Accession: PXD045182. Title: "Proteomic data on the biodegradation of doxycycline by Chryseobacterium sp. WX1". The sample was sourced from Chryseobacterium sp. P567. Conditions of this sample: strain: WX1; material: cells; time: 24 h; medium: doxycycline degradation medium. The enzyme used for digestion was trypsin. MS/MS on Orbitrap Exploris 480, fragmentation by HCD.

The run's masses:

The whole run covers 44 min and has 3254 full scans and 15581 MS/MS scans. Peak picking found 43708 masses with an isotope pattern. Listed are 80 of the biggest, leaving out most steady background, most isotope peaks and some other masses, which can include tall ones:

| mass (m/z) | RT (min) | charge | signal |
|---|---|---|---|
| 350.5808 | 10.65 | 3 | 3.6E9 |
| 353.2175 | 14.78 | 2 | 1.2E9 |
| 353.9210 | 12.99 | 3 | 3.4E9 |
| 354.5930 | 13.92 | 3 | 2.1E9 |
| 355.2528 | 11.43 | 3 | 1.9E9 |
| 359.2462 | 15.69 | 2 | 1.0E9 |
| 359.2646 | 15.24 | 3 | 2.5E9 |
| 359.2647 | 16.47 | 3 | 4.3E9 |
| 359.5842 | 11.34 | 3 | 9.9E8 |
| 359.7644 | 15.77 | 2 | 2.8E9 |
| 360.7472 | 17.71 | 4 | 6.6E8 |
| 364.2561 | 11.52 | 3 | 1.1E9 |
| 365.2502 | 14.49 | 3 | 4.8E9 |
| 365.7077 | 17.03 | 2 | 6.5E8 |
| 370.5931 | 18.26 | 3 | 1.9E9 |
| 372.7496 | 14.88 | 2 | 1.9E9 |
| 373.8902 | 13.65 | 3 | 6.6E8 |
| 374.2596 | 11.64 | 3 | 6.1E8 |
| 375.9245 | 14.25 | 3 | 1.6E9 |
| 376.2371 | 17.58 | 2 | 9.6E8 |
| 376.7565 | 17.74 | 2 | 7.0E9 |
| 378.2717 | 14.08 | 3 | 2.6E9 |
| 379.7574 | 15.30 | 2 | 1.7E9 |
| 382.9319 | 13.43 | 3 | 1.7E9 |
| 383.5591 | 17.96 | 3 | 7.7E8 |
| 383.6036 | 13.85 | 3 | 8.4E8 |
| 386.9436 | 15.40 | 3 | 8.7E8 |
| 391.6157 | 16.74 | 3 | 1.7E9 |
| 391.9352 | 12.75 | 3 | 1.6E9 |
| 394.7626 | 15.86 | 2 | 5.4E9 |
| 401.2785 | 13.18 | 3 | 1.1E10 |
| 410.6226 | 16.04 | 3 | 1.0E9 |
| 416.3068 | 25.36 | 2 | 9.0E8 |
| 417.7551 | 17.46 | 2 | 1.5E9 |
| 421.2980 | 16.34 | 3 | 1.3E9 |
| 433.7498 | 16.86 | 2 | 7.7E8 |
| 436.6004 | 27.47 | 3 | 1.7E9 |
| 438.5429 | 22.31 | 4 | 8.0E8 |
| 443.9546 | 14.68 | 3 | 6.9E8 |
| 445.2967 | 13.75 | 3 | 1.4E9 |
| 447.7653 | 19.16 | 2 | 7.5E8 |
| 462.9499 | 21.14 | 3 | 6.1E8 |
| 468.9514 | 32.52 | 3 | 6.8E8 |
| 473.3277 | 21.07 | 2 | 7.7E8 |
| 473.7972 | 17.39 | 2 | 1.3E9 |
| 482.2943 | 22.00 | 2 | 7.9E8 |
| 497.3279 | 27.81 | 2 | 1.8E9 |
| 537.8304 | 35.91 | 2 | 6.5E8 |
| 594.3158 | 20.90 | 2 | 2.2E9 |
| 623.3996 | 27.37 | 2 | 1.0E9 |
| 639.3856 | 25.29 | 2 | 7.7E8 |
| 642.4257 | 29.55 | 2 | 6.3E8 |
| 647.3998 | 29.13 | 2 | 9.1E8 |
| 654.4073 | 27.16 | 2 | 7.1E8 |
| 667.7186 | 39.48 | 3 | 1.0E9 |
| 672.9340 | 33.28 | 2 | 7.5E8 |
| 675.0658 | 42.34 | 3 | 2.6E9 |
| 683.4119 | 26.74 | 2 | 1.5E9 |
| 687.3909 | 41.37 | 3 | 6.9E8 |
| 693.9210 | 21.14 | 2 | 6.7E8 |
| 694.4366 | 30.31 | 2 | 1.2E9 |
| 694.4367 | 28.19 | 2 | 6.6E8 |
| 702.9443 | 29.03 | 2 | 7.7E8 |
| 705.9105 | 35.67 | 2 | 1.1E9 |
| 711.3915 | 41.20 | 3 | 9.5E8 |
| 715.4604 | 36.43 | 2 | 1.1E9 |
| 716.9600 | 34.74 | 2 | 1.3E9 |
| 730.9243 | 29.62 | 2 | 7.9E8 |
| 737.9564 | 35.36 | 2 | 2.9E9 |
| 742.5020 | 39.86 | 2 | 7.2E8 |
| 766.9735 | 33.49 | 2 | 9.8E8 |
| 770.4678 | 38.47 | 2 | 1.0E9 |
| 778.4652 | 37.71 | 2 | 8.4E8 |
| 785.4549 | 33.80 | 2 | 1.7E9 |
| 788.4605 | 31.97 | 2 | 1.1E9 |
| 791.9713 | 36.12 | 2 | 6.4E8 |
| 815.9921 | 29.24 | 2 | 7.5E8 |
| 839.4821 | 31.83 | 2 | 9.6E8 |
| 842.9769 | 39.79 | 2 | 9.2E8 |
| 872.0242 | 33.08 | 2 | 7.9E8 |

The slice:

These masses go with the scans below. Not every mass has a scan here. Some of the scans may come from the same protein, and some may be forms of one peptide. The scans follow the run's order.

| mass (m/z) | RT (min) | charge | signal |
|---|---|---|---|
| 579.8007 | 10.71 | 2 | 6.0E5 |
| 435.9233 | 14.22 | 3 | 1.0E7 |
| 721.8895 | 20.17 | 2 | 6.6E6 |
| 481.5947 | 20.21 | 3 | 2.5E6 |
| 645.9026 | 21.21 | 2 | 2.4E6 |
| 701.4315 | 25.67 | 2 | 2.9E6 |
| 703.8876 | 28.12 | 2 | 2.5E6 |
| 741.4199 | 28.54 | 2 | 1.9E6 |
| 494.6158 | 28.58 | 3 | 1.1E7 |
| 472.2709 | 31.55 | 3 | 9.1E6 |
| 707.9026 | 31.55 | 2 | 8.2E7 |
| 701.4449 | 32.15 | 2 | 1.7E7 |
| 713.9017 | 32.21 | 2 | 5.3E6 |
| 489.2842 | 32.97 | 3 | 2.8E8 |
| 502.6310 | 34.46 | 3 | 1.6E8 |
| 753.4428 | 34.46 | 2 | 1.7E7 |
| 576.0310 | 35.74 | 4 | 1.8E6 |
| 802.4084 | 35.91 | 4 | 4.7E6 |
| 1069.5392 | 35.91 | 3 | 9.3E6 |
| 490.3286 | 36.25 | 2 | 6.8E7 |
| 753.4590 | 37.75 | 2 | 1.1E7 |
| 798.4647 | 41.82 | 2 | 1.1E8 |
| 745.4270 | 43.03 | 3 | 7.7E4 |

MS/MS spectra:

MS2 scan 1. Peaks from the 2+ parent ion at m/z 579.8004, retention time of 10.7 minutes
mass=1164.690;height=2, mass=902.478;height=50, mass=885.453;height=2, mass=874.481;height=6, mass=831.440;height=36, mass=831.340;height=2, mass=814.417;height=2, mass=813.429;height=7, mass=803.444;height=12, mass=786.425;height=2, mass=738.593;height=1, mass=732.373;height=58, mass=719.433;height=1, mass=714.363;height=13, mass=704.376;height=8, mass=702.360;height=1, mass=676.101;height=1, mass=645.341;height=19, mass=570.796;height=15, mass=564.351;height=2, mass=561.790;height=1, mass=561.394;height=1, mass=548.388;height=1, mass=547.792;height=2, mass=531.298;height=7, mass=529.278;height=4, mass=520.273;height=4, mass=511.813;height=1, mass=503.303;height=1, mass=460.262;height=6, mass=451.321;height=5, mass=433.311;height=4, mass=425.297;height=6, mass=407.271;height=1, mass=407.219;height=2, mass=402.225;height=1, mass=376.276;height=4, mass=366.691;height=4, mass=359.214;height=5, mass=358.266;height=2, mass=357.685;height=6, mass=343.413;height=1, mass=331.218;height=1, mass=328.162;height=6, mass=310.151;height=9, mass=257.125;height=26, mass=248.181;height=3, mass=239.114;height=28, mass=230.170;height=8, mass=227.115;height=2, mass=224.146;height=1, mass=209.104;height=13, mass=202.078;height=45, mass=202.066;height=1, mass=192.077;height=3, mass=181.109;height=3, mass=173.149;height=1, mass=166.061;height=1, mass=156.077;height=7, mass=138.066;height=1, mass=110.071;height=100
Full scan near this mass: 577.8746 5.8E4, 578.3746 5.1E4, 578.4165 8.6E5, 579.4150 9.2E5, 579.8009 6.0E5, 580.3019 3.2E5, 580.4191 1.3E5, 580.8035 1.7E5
Peak annotations: 110.071 is immonium H, 732.373 is b5, 902.478 is b7, 831.440 is b6, 239.114 is y2-H2O, 257.125 is y2, 645.341 is b4, 570.796 is p-H2O++, 209.104 is AH internal, 714.363 is b5-H2O, 803.444 is a6, 310.151 is y3-H2O, 704.376 is a5, 230.170 is tag ion, 813.429 is b6-H2O, 531.298 is b3, 328.162 is y3, 460.262 is b2, 874.481 is a7, 359.214 is b1, 520.273 is b8++, 181.109 is AH-CO internal, 814.417 is b6-NH3, 885.453 is b7-NH3, 503.303 is a3, 331.218 is a1
Candidates:
#1 (+229.16)-ETANSVAHT - near certain
Protein: YtxH domain-containing protein (EU348_22025, A0A411DTI9, Chryseobacterium indologenes)

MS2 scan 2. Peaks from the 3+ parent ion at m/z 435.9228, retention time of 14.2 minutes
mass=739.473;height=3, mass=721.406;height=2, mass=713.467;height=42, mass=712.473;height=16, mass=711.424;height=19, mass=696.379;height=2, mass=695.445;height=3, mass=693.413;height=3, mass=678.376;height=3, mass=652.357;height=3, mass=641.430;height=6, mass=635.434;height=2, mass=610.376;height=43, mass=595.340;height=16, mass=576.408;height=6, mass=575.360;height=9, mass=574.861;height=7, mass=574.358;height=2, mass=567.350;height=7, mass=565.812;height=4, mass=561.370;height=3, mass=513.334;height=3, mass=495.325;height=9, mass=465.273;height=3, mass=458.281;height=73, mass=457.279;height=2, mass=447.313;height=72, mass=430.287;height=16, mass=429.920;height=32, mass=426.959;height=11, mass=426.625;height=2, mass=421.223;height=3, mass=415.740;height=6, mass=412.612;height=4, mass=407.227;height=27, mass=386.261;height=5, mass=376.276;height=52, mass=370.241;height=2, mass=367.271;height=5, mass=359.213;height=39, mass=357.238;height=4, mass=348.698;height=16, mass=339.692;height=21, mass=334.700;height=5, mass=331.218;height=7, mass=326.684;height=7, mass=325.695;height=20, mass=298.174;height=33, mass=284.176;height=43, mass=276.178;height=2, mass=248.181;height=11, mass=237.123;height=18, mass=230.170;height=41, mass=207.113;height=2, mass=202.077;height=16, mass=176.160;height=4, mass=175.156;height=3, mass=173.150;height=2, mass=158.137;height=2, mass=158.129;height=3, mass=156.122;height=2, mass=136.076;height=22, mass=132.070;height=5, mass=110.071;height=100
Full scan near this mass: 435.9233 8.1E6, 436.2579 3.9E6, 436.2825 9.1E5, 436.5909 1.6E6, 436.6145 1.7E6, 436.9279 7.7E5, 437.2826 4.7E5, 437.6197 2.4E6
Peak annotations: 110.071 is immonium H, 458.281 is b2, 447.313 is y2, 376.276 is y1, 610.376 is y3, 230.170 is tag ion, 359.213 is b1, 298.174 is b3++, 429.920 is p-H2O+++, 136.076 is immonium Y, 339.692 is b4-H2O++, 711.424 is y4, 430.287 is a2, 348.698 is b4++, 595.340 is b3, 567.350 is a3, 331.218 is a1, 415.740 is y5-H2O++, 421.223 is b5-H2O++, 693.413 is y4-H2O, 465.273 is y6-H2O++, 678.376 is b4-H2O
Candidates:
#1 (+229.16)-EVHTYAK(+229.16) - near certain
Protein: Thiol peroxidase (EU348_10235, A0A411DU13, Chryseobacterium indologenes)

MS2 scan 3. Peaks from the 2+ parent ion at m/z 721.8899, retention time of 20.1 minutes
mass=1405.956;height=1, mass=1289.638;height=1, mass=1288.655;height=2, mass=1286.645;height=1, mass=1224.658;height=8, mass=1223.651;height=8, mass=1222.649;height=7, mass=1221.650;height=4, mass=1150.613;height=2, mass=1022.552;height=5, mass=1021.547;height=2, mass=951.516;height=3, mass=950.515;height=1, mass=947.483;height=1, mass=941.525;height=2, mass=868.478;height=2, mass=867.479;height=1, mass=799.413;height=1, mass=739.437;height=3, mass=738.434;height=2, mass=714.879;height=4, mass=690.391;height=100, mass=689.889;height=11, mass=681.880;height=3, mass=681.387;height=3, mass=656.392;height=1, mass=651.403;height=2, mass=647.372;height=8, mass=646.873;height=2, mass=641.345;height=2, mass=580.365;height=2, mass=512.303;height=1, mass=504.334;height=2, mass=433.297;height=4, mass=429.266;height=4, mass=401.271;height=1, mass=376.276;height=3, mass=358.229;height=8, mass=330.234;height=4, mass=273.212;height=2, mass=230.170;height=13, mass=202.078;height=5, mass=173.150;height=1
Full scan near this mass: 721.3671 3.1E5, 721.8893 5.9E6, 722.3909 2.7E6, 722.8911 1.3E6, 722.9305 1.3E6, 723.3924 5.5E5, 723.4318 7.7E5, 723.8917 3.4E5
Peak annotations: 230.170 is tag ion, 689.889 is p-CH4SO++, 358.229 is b1, 330.234 is a1, 433.297 is y2, 429.266 is b2, 376.276 is y1, 1021.547 is y8-CH4SO, 580.365 is y3, 641.345 is b4-CH4SO, 738.434 is y5, 651.403 is y4, 512.303 is b3-CH4SO, 950.515 is y7-CH4SO, 867.479 is y6, 799.413 is b6-CH4SO, 401.271 is a2
Candidates:
#1 (+229.16)-QAM(+15.99)ESAFGK(+229.16) - very likely
Protein: Dipeptidase (EU348_02590, A0A411DI90, Chryseobacterium indologenes)

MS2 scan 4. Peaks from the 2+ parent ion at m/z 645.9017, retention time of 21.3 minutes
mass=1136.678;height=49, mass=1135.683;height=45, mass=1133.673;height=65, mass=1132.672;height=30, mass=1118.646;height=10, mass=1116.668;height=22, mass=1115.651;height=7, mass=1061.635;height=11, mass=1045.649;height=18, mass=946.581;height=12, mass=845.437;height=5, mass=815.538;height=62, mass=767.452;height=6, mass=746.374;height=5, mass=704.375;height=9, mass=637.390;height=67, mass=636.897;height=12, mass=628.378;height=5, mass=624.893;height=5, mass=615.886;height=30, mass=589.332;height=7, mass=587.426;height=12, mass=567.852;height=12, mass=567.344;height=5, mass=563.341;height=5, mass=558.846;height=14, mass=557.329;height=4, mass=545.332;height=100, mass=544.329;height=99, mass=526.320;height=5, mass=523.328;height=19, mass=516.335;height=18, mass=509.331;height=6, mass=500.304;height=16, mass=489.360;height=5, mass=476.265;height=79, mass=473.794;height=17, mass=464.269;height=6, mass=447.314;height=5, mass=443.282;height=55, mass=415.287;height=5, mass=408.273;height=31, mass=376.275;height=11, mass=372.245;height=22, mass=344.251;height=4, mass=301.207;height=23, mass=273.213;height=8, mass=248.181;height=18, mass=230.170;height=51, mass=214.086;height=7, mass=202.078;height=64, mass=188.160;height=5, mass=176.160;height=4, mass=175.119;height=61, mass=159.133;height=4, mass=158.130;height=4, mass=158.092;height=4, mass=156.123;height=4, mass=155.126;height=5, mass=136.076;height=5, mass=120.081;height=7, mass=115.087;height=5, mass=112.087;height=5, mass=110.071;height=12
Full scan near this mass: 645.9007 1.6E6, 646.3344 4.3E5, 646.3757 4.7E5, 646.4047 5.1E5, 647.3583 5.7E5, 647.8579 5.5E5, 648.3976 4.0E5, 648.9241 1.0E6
Peak annotations: 476.265 is y4, 637.390 is p-NH3++, 815.538 is b3, 175.119 is y1, 230.170 is tag ion, 523.328 is b5++, 1045.649 is b5, 473.794 is b4++, 558.846 is b6++, 587.426 is b1, 636.897 is p-H2O++, 946.581 is b4, 704.375 is y6, 112.087 is immonium R-NH3, 158.092 is y1-NH3
Candidates:
#1 (+229.16)-K(+229.16)LDMVAR - very likely
Protein: Flavin reductase family protein (EU348_15495, A0A411DQ53, Chryseobacterium indologenes)

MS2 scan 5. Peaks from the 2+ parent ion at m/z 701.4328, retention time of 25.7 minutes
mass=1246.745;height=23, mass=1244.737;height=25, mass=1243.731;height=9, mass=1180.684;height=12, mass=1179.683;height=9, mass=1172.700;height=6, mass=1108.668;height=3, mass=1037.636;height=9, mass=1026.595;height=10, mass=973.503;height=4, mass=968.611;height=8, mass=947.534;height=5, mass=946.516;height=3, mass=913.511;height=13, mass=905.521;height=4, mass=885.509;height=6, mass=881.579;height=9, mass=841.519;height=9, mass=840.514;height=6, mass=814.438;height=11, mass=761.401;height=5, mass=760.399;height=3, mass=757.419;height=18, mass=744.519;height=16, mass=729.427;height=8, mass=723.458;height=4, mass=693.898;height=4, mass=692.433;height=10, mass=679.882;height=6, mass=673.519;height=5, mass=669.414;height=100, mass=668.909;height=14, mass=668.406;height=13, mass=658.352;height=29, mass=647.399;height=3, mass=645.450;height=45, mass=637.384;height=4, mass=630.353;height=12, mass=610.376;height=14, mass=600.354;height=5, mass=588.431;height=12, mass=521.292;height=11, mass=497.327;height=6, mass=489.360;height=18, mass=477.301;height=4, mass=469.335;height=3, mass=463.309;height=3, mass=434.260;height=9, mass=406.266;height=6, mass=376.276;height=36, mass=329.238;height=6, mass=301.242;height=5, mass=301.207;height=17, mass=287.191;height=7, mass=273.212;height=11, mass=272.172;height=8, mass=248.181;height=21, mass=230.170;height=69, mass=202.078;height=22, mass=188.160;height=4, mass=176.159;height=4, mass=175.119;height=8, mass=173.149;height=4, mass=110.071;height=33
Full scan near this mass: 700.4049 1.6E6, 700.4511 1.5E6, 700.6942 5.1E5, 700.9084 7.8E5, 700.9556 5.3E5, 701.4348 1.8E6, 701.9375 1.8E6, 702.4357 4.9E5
Peak annotations: 230.170 is tag ion, 645.450 is y4, 376.276 is y1, 110.071 is immonium H, 658.352 is b4, 489.360 is y2, 757.419 is b5, 744.519 is y5, 913.511 is b7, 588.431 is y3, 630.353 is a4, 521.292 is b3, 814.438 is b6, 692.433 is p-H2O++, 1026.595 is b8, 434.260 is b2, 881.579 is y6, 729.427 is a5, 968.611 is y7, 287.191 is b1, 885.509 is a7, 406.266 is a2
Candidates:
#1 (+229.16)-GFSHVGVLK(+229.16) - near certain
Protein: Patatin (EU348_19140, A0A411DS57, Chryseobacterium indologenes)

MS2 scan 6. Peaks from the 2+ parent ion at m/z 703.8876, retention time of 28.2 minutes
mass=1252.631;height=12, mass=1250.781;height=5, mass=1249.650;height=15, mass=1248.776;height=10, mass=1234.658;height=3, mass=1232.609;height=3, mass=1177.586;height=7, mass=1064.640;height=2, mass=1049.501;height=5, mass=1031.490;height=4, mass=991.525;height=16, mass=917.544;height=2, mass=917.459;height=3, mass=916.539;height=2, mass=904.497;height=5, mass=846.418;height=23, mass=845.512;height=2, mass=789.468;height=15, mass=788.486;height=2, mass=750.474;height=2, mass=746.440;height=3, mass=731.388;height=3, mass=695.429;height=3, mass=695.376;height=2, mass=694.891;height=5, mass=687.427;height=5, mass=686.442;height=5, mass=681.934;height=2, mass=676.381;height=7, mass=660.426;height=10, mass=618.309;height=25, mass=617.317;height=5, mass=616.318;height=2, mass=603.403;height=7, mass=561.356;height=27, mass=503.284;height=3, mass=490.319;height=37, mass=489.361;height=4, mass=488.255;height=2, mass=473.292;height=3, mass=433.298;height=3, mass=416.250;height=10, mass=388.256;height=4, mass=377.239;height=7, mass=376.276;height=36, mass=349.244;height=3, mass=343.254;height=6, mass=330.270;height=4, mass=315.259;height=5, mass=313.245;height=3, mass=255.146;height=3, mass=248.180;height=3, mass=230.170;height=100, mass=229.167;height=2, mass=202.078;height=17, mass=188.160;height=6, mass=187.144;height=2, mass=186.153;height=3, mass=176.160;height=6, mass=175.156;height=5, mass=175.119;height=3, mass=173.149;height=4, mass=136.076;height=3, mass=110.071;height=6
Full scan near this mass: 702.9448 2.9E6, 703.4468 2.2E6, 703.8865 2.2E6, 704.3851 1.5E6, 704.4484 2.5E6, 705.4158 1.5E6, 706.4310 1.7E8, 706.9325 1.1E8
Peak annotations: 230.170 is tag ion, 490.319 is y2, 376.276 is y1, 561.356 is y3, 618.309 is b3, 846.418 is b5, 991.525 is y7, 789.468 is y5, 416.250 is b1, 676.381 is y4, 904.497 is y6, 388.256 is a1, 1031.490 is b7, 731.388 is b4, 473.292 is y2-NH3, 503.284 is b2, 917.459 is b6, 695.376 is p-NH3++
Candidates:
#1 (+229.16)-WSDLDANK(+229.16) - near certain
Protein: Thioesterase (EG352_15330, A0A1Z3W9E8, Chryseobacterium indologenes)

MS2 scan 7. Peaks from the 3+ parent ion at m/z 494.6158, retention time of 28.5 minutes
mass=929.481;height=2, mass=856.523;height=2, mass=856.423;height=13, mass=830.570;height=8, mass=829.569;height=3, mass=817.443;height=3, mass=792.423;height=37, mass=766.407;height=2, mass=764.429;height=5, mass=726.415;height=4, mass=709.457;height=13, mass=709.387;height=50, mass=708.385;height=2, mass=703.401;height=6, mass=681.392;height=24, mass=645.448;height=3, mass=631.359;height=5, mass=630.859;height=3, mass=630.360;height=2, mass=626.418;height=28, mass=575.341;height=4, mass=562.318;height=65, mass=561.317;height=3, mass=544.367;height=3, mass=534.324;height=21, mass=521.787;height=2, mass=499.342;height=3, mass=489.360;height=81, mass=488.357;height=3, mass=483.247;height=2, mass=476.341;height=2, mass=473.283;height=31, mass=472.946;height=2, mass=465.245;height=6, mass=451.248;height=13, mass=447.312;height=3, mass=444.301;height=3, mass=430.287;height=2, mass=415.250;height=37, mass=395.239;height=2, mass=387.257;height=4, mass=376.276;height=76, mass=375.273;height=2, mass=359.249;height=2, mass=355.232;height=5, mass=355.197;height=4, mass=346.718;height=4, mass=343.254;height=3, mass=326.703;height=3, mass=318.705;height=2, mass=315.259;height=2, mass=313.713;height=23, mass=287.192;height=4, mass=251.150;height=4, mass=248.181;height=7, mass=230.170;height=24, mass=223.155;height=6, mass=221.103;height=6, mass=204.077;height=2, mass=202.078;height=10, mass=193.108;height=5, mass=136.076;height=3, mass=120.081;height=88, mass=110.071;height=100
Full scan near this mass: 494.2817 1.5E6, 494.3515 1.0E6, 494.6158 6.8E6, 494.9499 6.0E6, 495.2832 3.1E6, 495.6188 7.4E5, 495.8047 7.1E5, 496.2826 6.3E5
Peak annotations: 110.071 is immonium H, 120.081 is immonium F, 489.360 is y2, 376.276 is y1, 562.318 is b3, 709.387 is b4, 415.250 is b2, 792.423 is b5-CH4SO, 473.283 is p-CH4SO+++, 626.418 is y3, 681.392 is a4, 230.170 is tag ion, 313.713 is y3++, 534.324 is a3, 709.457 is y4-CH4SO, 856.423 is b5, 223.155 is HL-CO internal, 251.150 is HL internal, 387.257 is a2, 287.192 is b1, 856.523 is y5-CH4SO, 929.481 is b6-CH4SO, 359.249 is y1-NH3
Candidates:
#1 (+229.16)-GQFFM(+15.99)HLK(+229.16) - near certain
Protein: Dipeptidase (EU348_02590, A0A411DI90, Chryseobacterium indologenes)

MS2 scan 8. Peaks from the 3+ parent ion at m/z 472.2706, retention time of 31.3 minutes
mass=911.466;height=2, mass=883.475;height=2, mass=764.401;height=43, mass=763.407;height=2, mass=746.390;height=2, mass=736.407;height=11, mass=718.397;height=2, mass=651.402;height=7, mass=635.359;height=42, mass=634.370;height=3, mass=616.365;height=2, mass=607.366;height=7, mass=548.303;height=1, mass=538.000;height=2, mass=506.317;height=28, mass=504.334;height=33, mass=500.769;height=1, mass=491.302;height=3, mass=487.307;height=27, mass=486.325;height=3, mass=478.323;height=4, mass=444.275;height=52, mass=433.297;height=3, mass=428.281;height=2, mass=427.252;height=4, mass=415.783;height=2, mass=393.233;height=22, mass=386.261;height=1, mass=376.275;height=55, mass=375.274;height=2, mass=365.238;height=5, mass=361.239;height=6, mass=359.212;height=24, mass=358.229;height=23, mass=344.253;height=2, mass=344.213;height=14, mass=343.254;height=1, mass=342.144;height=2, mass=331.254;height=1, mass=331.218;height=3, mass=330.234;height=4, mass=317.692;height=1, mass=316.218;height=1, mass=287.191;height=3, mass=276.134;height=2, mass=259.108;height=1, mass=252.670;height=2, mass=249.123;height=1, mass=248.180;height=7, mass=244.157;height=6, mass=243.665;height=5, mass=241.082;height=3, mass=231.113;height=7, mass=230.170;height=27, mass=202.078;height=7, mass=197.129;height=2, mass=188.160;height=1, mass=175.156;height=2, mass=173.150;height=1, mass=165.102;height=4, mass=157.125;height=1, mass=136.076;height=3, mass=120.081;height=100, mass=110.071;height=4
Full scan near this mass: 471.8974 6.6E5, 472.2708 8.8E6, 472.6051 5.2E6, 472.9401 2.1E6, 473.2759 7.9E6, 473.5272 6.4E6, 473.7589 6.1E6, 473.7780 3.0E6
Peak annotations: 120.081 is immonium F, 376.275 is y1, 764.401 is b4, 635.359 is b3, 504.334 is y2, 506.317 is b2, 487.307 is y2-NH3, 230.170 is tag ion, 393.233 is b1, 736.407 is a4, 651.402 is y3, 607.366 is a3, 244.157 is y2-NH3++, 365.238 is a1, 478.323 is a2, 136.076 is immonium Y, 486.325 is y2-H2O, 634.370 is y3-NH3, 746.390 is b4-H2O, 911.466 is b5, 883.475 is a5, 252.670 is y2++, 276.134 is FQ internal, 317.692 is y3-NH3++
Candidates:
#1 (+229.16)-YLEEFQK(+229.16) - very likely
Protein: Chloramphenicol acetyltransferase (AOB46_12005, A0A0N0ZU92, Chryseobacterium indologenes)

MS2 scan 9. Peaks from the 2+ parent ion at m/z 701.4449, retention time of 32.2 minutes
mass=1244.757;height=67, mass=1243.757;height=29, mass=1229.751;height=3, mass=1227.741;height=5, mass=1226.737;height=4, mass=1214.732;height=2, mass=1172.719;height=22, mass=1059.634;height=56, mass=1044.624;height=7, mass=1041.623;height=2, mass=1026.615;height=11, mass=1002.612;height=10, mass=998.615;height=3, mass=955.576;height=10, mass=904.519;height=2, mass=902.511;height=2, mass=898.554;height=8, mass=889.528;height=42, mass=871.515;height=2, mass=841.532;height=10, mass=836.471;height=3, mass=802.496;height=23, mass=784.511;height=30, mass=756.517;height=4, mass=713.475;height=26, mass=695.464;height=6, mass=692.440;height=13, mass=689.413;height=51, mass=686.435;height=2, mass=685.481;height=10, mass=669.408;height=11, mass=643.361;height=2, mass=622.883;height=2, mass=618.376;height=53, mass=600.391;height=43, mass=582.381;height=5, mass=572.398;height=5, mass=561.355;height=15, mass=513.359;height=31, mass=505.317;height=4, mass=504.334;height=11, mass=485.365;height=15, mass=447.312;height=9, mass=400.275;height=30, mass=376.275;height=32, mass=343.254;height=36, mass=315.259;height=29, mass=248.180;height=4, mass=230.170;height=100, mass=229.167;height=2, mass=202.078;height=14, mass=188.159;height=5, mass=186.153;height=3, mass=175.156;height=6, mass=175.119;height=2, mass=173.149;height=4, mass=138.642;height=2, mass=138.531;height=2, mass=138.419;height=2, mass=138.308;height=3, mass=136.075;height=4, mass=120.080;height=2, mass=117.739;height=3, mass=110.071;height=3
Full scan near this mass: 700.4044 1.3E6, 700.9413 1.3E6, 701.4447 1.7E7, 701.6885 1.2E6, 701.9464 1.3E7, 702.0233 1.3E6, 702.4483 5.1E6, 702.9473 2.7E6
Peak annotations: 230.170 is tag ion, 1059.634 is y10, 618.376 is y5, 689.413 is y6, 600.391 is b4, 889.528 is y8, 343.254 is b1, 376.275 is y1, 513.359 is b3, 400.275 is b2, 784.511 is b6, 315.259 is a1, 713.475 is b5, 802.496 is y7, 485.365 is a3, 561.355 is y4, 692.440 is p-H2O++, 1026.615 is b10, 504.334 is y3, 1002.612 is y9, 955.576 is b9, 685.481 is a5, 841.532 is b7, 447.312 is y2, 898.554 is b8, 695.464 is b5-H2O, 582.381 is b4-H2O, 572.398 is a4, 756.517 is a6, 998.615 is a10, 871.515 is y8-H2O, 1041.623 is y10-H2O
Candidates:
#1 (+229.16)-IGLSLAGGGAK(+229.16) - near certain
Protein: Patatin (EU348_19140, A0A411DS57, Chryseobacterium indologenes)

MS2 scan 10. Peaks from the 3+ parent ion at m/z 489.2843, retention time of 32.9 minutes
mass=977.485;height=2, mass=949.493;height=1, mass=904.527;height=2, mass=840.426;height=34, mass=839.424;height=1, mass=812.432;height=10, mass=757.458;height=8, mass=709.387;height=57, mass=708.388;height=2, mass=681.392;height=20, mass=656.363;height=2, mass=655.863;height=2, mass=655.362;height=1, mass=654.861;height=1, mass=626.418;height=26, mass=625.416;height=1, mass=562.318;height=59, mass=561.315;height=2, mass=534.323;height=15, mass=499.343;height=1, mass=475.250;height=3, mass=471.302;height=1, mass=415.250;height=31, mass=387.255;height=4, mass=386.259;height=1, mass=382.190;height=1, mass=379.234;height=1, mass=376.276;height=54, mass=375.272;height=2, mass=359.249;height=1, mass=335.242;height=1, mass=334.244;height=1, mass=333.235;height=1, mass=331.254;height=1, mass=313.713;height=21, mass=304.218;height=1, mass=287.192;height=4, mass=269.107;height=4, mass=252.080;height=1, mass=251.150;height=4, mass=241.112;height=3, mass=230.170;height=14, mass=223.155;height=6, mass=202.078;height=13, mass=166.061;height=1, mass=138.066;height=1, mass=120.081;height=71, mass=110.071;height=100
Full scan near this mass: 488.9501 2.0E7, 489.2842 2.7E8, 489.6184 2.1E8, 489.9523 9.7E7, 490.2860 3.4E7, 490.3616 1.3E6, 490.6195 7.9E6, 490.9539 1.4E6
Compared with scan 7, this peptide measures about 15.99 Da lighter. The peaks in common include scan 7's b1, b2, b3, b4, y1, y3 and y3++. Shifted by that mass: scan 7's b5 to 840.426.
Peak annotations: 110.071 is immonium H, 120.081 is immonium F, 562.318 is b3, 709.387 is b4, 376.276 is y1, 840.426 is b5, 415.250 is b2, 626.418 is y3, 313.713 is y3++, 681.392 is a4, 534.323 is a3, 230.170 is tag ion, 812.432 is a5, 757.458 is y4, 223.155 is HL-CO internal, 251.150 is HL internal, 269.107 is MH internal, 287.192 is b1, 387.255 is a2, 241.112 is MH-CO internal, 904.527 is y5, 977.485 is b6, 379.234 is y4++, 359.249 is y1-NH3, 382.190 is MHL internal, 949.493 is a6
Candidates:
#1 (+229.16)-GQFFMHLK(+229.16) - near certain
Protein: Dipeptidase (EU348_02590, A0A411DI90, Chryseobacterium indologenes)

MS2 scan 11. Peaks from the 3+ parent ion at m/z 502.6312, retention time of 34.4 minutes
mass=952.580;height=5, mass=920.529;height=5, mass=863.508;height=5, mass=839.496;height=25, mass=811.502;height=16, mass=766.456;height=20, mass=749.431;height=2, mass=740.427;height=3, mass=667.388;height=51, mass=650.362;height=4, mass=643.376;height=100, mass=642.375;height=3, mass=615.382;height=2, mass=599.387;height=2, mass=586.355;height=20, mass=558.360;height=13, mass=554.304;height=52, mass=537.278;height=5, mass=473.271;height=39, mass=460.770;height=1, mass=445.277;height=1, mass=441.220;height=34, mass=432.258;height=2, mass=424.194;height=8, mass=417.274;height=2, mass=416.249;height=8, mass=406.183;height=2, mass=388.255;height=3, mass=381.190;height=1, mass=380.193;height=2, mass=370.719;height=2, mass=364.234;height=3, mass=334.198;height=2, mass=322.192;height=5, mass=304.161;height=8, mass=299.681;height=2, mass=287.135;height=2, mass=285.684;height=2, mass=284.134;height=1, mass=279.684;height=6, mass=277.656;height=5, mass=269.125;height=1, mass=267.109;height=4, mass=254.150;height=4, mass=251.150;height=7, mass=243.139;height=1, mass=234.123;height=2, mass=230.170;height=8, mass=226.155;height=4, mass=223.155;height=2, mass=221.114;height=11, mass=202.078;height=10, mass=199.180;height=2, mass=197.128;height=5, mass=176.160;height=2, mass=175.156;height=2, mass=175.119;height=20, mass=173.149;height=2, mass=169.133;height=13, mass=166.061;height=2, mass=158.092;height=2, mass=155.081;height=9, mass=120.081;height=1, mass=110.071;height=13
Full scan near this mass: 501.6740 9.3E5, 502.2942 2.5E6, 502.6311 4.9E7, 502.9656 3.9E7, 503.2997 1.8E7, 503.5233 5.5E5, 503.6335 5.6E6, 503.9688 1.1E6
Peak annotations: 643.376 is b4, 554.304 is y4, 667.388 is y5, 473.271 is b2, 441.220 is y3, 839.496 is b6, 766.456 is y6, 586.355 is b3, 175.119 is y1, 811.502 is a6, 558.360 is a3, 110.071 is immonium H, 169.133 is PV-CO internal, 221.114 is y3++, 155.081 is GP internal, 424.194 is y3-NH3, 304.161 is y2, 416.249 is b1, 230.170 is tag ion, 251.150 is LH internal, 197.128 is PV internal, 920.529 is y8, 537.278 is y4-NH3, 952.580 is b7, 277.656 is y4++, 863.508 is y7, 267.109 is HE internal, 254.150 is GPV internal, 650.362 is y5-NH3, 388.255 is a1, 364.234 is ILH internal, 740.427 is b5, 432.258 is y7++, 334.198 is y5++, 615.382 is a4, 380.193 is LHE internal, 287.135 is y2-NH3, 749.431 is y6-NH3, 223.155 is LH-CO internal, 158.092 is y1-NH3, 460.770 is y8++, 445.277 is a2
Candidates:
#1 (+229.16)-WGIGPVILHER - near certain
Protein: Thioesterase (EG352_15330, A0A1Z3W9E8, Chryseobacterium indologenes)

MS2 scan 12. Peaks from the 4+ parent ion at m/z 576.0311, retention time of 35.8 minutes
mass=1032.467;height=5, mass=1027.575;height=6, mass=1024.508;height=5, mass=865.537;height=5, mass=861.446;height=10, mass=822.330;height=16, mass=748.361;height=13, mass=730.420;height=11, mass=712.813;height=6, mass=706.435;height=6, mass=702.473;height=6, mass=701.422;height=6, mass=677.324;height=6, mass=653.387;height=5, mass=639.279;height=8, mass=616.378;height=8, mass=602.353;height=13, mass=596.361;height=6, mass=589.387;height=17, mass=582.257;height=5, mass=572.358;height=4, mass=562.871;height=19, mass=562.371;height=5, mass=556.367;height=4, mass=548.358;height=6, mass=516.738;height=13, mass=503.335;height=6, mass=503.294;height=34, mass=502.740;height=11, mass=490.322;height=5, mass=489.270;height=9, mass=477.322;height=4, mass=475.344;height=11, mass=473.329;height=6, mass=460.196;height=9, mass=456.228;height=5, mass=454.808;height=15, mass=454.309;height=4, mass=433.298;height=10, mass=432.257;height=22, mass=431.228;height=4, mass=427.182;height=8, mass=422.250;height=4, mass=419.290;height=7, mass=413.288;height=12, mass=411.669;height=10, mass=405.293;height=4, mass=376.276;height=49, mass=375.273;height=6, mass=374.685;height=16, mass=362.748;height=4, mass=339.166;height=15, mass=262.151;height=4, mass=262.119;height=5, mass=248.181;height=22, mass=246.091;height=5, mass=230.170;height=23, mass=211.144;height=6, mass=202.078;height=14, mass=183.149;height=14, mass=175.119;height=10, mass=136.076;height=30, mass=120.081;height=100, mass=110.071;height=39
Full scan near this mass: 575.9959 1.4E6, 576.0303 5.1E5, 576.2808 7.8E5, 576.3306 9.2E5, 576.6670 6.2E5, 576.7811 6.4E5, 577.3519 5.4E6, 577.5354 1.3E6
Peak annotations: 120.081 is immonium F, 110.071 is immonium H, 503.294 is y5, 432.257 is y4, 822.330 is b7, 516.738 is b9++, 730.420 is y7, 175.119 is y1, 411.669 is b7++, 460.196 is b8++, 639.279 is b11++, 616.378 is y6, 712.813 is b12++, 1032.467 is b9, 456.228 is PIMN internal, 582.257 is b10++
Candidates:
#1 TGHHC(+57.02)TQPIMNFFNIAGTVR - near certain
Protein: Cysteine desulfurase (AOB46_08555, A0A0N0IWV9, Chryseobacterium indologenes)

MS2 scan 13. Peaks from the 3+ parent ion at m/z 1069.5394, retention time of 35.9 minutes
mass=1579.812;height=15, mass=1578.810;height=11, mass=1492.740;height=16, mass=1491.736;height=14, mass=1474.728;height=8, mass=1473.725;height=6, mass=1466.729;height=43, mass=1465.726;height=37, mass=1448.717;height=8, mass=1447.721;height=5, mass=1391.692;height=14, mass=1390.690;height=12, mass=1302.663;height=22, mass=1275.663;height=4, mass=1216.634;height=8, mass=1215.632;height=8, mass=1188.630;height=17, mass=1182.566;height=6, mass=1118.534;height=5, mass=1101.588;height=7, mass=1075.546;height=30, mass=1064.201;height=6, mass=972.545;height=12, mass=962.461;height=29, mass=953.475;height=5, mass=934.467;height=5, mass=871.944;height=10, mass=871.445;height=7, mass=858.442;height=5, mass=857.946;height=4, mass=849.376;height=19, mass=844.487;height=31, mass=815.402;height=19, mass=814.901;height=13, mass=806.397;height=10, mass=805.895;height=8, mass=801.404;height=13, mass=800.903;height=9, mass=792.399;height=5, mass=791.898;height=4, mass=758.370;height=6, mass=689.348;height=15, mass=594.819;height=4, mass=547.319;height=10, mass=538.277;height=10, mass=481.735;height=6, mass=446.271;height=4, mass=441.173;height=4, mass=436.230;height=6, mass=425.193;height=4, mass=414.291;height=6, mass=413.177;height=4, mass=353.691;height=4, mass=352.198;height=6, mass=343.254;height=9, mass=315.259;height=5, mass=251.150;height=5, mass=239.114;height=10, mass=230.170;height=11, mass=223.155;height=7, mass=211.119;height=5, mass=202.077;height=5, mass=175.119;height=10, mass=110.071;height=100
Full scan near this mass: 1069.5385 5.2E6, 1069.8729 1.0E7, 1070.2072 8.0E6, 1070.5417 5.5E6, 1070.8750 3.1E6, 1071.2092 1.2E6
Peak annotations: 110.071 is immonium H, 1466.729 is y13 M+1, 1465.726 is y13, 844.487 is y8, 1075.546 is b7, 962.461 is b6, 1302.663 is y12, 815.402 is b12++ M+1, 849.376 is b5, 1188.630 is b8, 1492.740 is b11 M+1, 689.348 is b4, 1579.812 is y14 M+1, 1391.692 is b10 M+1, 1491.736 is b11, 814.901 is b12++, 1390.690 is b10, 972.545 is y9, 1578.810 is y14, 230.170 is tag ion, 239.114 is TH internal, 871.944 is b13++ M+1, 806.397 is b12-H2O++ M+1, 547.319 is y5, 175.119 is y1, 343.254 is b1, 805.895 is b12-H2O++, 1216.634 is y11 M+1, 1215.632 is y11, 1474.728 is b11-H2O M+1, 1448.717 is y13-H2O M+1, 223.155 is HI-CO internal, 871.445 is b13++, 1101.588 is y10, 1473.725 is b11-H2O, 414.291 is b2, 352.198 is THI internal, 211.119 is TH-CO internal, 251.150 is HI internal, 934.467 is a6, 1447.721 is y13-H2O, 858.442 is y15++, 315.259 is a1, 441.173 is SDTH internal, 446.271 is y4, 1275.663 is b9
Candidates:
#1 (+229.16)-LAC(+57.02)DC(+57.02)ILISDTHIYSNEQPTVTTGLR - near certain
Protein: Dipeptidase (EU348_02590, A0A411DI90, Chryseobacterium indologenes)

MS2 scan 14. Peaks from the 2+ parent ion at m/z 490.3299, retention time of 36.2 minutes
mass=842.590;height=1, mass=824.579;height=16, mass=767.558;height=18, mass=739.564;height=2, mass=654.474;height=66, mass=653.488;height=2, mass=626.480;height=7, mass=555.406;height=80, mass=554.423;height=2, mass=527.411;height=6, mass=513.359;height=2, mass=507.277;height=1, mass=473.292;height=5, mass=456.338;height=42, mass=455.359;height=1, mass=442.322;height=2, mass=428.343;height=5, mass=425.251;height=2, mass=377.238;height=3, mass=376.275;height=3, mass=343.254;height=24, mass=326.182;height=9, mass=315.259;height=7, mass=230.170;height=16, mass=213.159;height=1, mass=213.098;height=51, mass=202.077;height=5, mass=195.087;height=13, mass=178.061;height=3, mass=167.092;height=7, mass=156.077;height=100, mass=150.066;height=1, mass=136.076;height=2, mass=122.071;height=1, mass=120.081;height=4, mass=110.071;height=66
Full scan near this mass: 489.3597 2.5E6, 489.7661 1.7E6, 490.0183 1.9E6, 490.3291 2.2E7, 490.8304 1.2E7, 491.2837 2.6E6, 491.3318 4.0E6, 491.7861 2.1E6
Peak annotations: 156.077 is y1, 555.406 is b3, 654.474 is b4, 110.071 is immonium H, 213.098 is y2, 456.338 is b2, 343.254 is b1, 767.558 is b5, 230.170 is tag ion, 824.579 is b6, 195.087 is y2-H2O, 326.182 is y3, 315.259 is a1, 626.480 is a4, 527.411 is a3, 428.343 is a2, 739.564 is a5, 425.251 is y4, 213.159 is IV internal
Candidates:
#1 (+229.16)-LIVVLGH - near certain
Protein: Carbonic anhydrase (EG352_16510, A0A1Z3W6Z4, Chryseobacterium indologenes)

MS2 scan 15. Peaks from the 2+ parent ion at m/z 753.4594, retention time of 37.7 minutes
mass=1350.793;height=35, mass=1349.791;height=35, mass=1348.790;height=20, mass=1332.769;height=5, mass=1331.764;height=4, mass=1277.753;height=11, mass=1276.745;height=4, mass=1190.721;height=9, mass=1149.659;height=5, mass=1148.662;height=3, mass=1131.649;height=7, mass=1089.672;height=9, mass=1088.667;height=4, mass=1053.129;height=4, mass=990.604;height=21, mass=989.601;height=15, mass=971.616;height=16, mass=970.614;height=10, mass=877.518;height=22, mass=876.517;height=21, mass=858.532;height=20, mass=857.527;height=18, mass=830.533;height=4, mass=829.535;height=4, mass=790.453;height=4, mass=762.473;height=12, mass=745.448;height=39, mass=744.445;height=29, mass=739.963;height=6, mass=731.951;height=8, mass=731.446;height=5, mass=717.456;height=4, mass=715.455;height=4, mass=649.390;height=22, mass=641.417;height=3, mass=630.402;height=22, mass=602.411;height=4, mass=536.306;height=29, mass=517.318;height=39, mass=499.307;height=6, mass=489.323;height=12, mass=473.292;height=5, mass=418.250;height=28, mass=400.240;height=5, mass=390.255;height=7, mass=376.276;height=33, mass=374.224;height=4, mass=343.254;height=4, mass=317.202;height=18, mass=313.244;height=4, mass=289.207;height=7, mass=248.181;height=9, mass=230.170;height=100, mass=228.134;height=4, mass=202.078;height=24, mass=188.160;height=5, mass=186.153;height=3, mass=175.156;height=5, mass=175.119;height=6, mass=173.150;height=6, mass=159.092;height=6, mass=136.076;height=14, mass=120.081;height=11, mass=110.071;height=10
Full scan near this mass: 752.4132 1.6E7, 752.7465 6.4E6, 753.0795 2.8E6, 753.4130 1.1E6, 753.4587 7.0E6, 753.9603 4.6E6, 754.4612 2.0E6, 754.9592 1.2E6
Peak annotations: 230.170 is tag ion, 517.318 is b3, 745.448 is y4-NH3, 376.276 is y1, 536.306 is y2, 744.445 is b5, 418.250 is b2, 630.402 is b4, 649.390 is y3, 877.518 is y5 M+1, 876.517 is y5, 857.527 is b6, 317.202 is b1, 989.601 is y6, 762.473 is y4, 489.323 is a3, 970.614 is b7, 289.207 is a1, 390.255 is a2, 499.307 is b3-H2O, 400.240 is b2-H2O, 228.134 is IN internal, 1088.667 is y7, 830.533 is a6 M+1, 602.411 is a4, 829.535 is a6
Candidates:
#1 (+229.16)-STVINLLC(+57.02)K(+229.16) - near certain
Protein: ABC transporter ATP-binding protein (EU348_04890, A0A411DTU5, Chryseobacterium indologenes)

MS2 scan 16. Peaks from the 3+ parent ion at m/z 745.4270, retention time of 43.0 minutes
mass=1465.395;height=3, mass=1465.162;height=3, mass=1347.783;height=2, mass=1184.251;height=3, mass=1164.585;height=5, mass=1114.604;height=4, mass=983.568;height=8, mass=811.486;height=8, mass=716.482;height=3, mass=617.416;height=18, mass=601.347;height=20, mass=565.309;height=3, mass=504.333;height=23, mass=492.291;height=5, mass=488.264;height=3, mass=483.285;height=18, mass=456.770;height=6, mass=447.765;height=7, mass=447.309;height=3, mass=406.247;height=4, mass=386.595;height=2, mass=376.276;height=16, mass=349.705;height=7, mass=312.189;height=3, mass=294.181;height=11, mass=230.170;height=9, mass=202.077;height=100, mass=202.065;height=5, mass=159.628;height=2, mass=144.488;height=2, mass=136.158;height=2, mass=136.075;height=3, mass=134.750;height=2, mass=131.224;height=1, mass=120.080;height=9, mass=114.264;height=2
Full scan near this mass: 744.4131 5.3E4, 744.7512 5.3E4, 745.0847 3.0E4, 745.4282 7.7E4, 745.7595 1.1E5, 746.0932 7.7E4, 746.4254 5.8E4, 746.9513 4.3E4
Peak annotations: 504.333 is y3, 601.347 is b5, 617.416 is y4, 376.276 is y1, 294.181 is PIT-H2O internal, 230.170 is tag ion, 120.080 is immonium F, 983.568 is b9, 811.486 is b7, 1114.604 is b10, 312.189 is PIT internal, 447.309 is y2, 716.482 is y5, 488.264 is b4
Candidates:
#1 (+229.16)-GGGSIPITAMFEQVLGAK(+229.16) - near certain
Protein: Dipeptidase (EU348_02590, A0A411DI90, Chryseobacterium indologenes)

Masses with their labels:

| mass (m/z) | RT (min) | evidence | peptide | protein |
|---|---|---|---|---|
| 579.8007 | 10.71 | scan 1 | (+229.16)-ETANSVAHT | YtxH domain-containing protein (A0A411DTI9) |
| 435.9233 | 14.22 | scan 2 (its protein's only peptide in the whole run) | (+229.16)-EVHTYAK(+229.16) | Thiol peroxidase (A0A411DU13) (rests on one peptide) |
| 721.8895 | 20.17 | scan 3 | (+229.16)-QAM(+15.99)ESAFGK(+229.16) | Dipeptidase (A0A411DI90) |
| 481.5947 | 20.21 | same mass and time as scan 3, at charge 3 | (+229.16)-QAM(+15.99)ESAFGK(+229.16) | Dipeptidase (A0A411DI90) |
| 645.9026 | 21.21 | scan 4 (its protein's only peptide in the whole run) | (+229.16)-K(+229.16)LDMVAR | Flavin reductase family protein (A0A411DQ53) (rests on one peptide) |
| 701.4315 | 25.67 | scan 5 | (+229.16)-GFSHVGVLK(+229.16) | Patatin (A0A411DS57) |
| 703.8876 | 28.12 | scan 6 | (+229.16)-WSDLDANK(+229.16) | Thioesterase (A0A1Z3W9E8) |
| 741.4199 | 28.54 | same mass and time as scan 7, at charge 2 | (+229.16)-GQFFM(+15.99)HLK(+229.16) | Dipeptidase (A0A411DI90) |
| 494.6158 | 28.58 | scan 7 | (+229.16)-GQFFM(+15.99)HLK(+229.16) | Dipeptidase (A0A411DI90) |
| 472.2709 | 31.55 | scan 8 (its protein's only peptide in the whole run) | (+229.16)-YLEEFQK(+229.16) | Chloramphenicol acetyltransferase (A0A0N0ZU92) (rests on one peptide) |
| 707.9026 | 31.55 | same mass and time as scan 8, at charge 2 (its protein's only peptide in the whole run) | (+229.16)-YLEEFQK(+229.16) | Chloramphenicol acetyltransferase (A0A0N0ZU92) (rests on one peptide) |
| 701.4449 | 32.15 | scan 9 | (+229.16)-IGLSLAGGGAK(+229.16) | Patatin (A0A411DS57) |
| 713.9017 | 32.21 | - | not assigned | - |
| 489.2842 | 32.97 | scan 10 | (+229.16)-GQFFMHLK(+229.16) | Dipeptidase (A0A411DI90) |
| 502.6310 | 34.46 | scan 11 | (+229.16)-WGIGPVILHER | Thioesterase (A0A1Z3W9E8) |
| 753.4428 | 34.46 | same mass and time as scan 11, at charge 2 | (+229.16)-WGIGPVILHER | Thioesterase (A0A1Z3W9E8) |
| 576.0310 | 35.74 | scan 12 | TGHHC(+57.02)TQPIMNFFNIAGTVR | Cysteine desulfurase (A0A0N0IWV9) |
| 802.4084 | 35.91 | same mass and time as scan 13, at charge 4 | (+229.16)-LAC(+57.02)DC(+57.02)ILISDTHIYSNEQPTVTTGLR | Dipeptidase (A0A411DI90) |
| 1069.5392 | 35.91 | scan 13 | (+229.16)-LAC(+57.02)DC(+57.02)ILISDTHIYSNEQPTVTTGLR | Dipeptidase (A0A411DI90) |
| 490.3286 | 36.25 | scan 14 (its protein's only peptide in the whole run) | (+229.16)-LIVVLGH | Carbonic anhydrase (A0A1Z3W6Z4) (rests on one peptide) |
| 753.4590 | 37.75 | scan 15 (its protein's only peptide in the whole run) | (+229.16)-STVINLLC(+57.02)K(+229.16) | ABC transporter ATP-binding protein (A0A411DTU5) (rests on one peptide) |
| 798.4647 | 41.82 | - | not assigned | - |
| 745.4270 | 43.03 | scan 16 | (+229.16)-GGGSIPITAMFEQVLGAK(+229.16) | Dipeptidase (A0A411DI90) |

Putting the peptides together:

- Scans 3, 7, 10, 13 and 16: 4 peptides of Dipeptidase (EU348_02590, A0A411DI90, Chryseobacterium indologenes). These scans cover residues 128-135, 176-201, 386-394 and 401-418 of its 459 residues.
- Scans 5 and 9: 2 peptides of Patatin (EU348_19140, A0A411DS57, Chryseobacterium indologenes). These scans cover residues 32-51 of its 719 residues.
- Scans 6 and 11: 2 peptides of Thioesterase (EG352_15330, A0A1Z3W9E8, Chryseobacterium indologenes). These scans cover residues 11-18 and 50-60 of its 164 residues.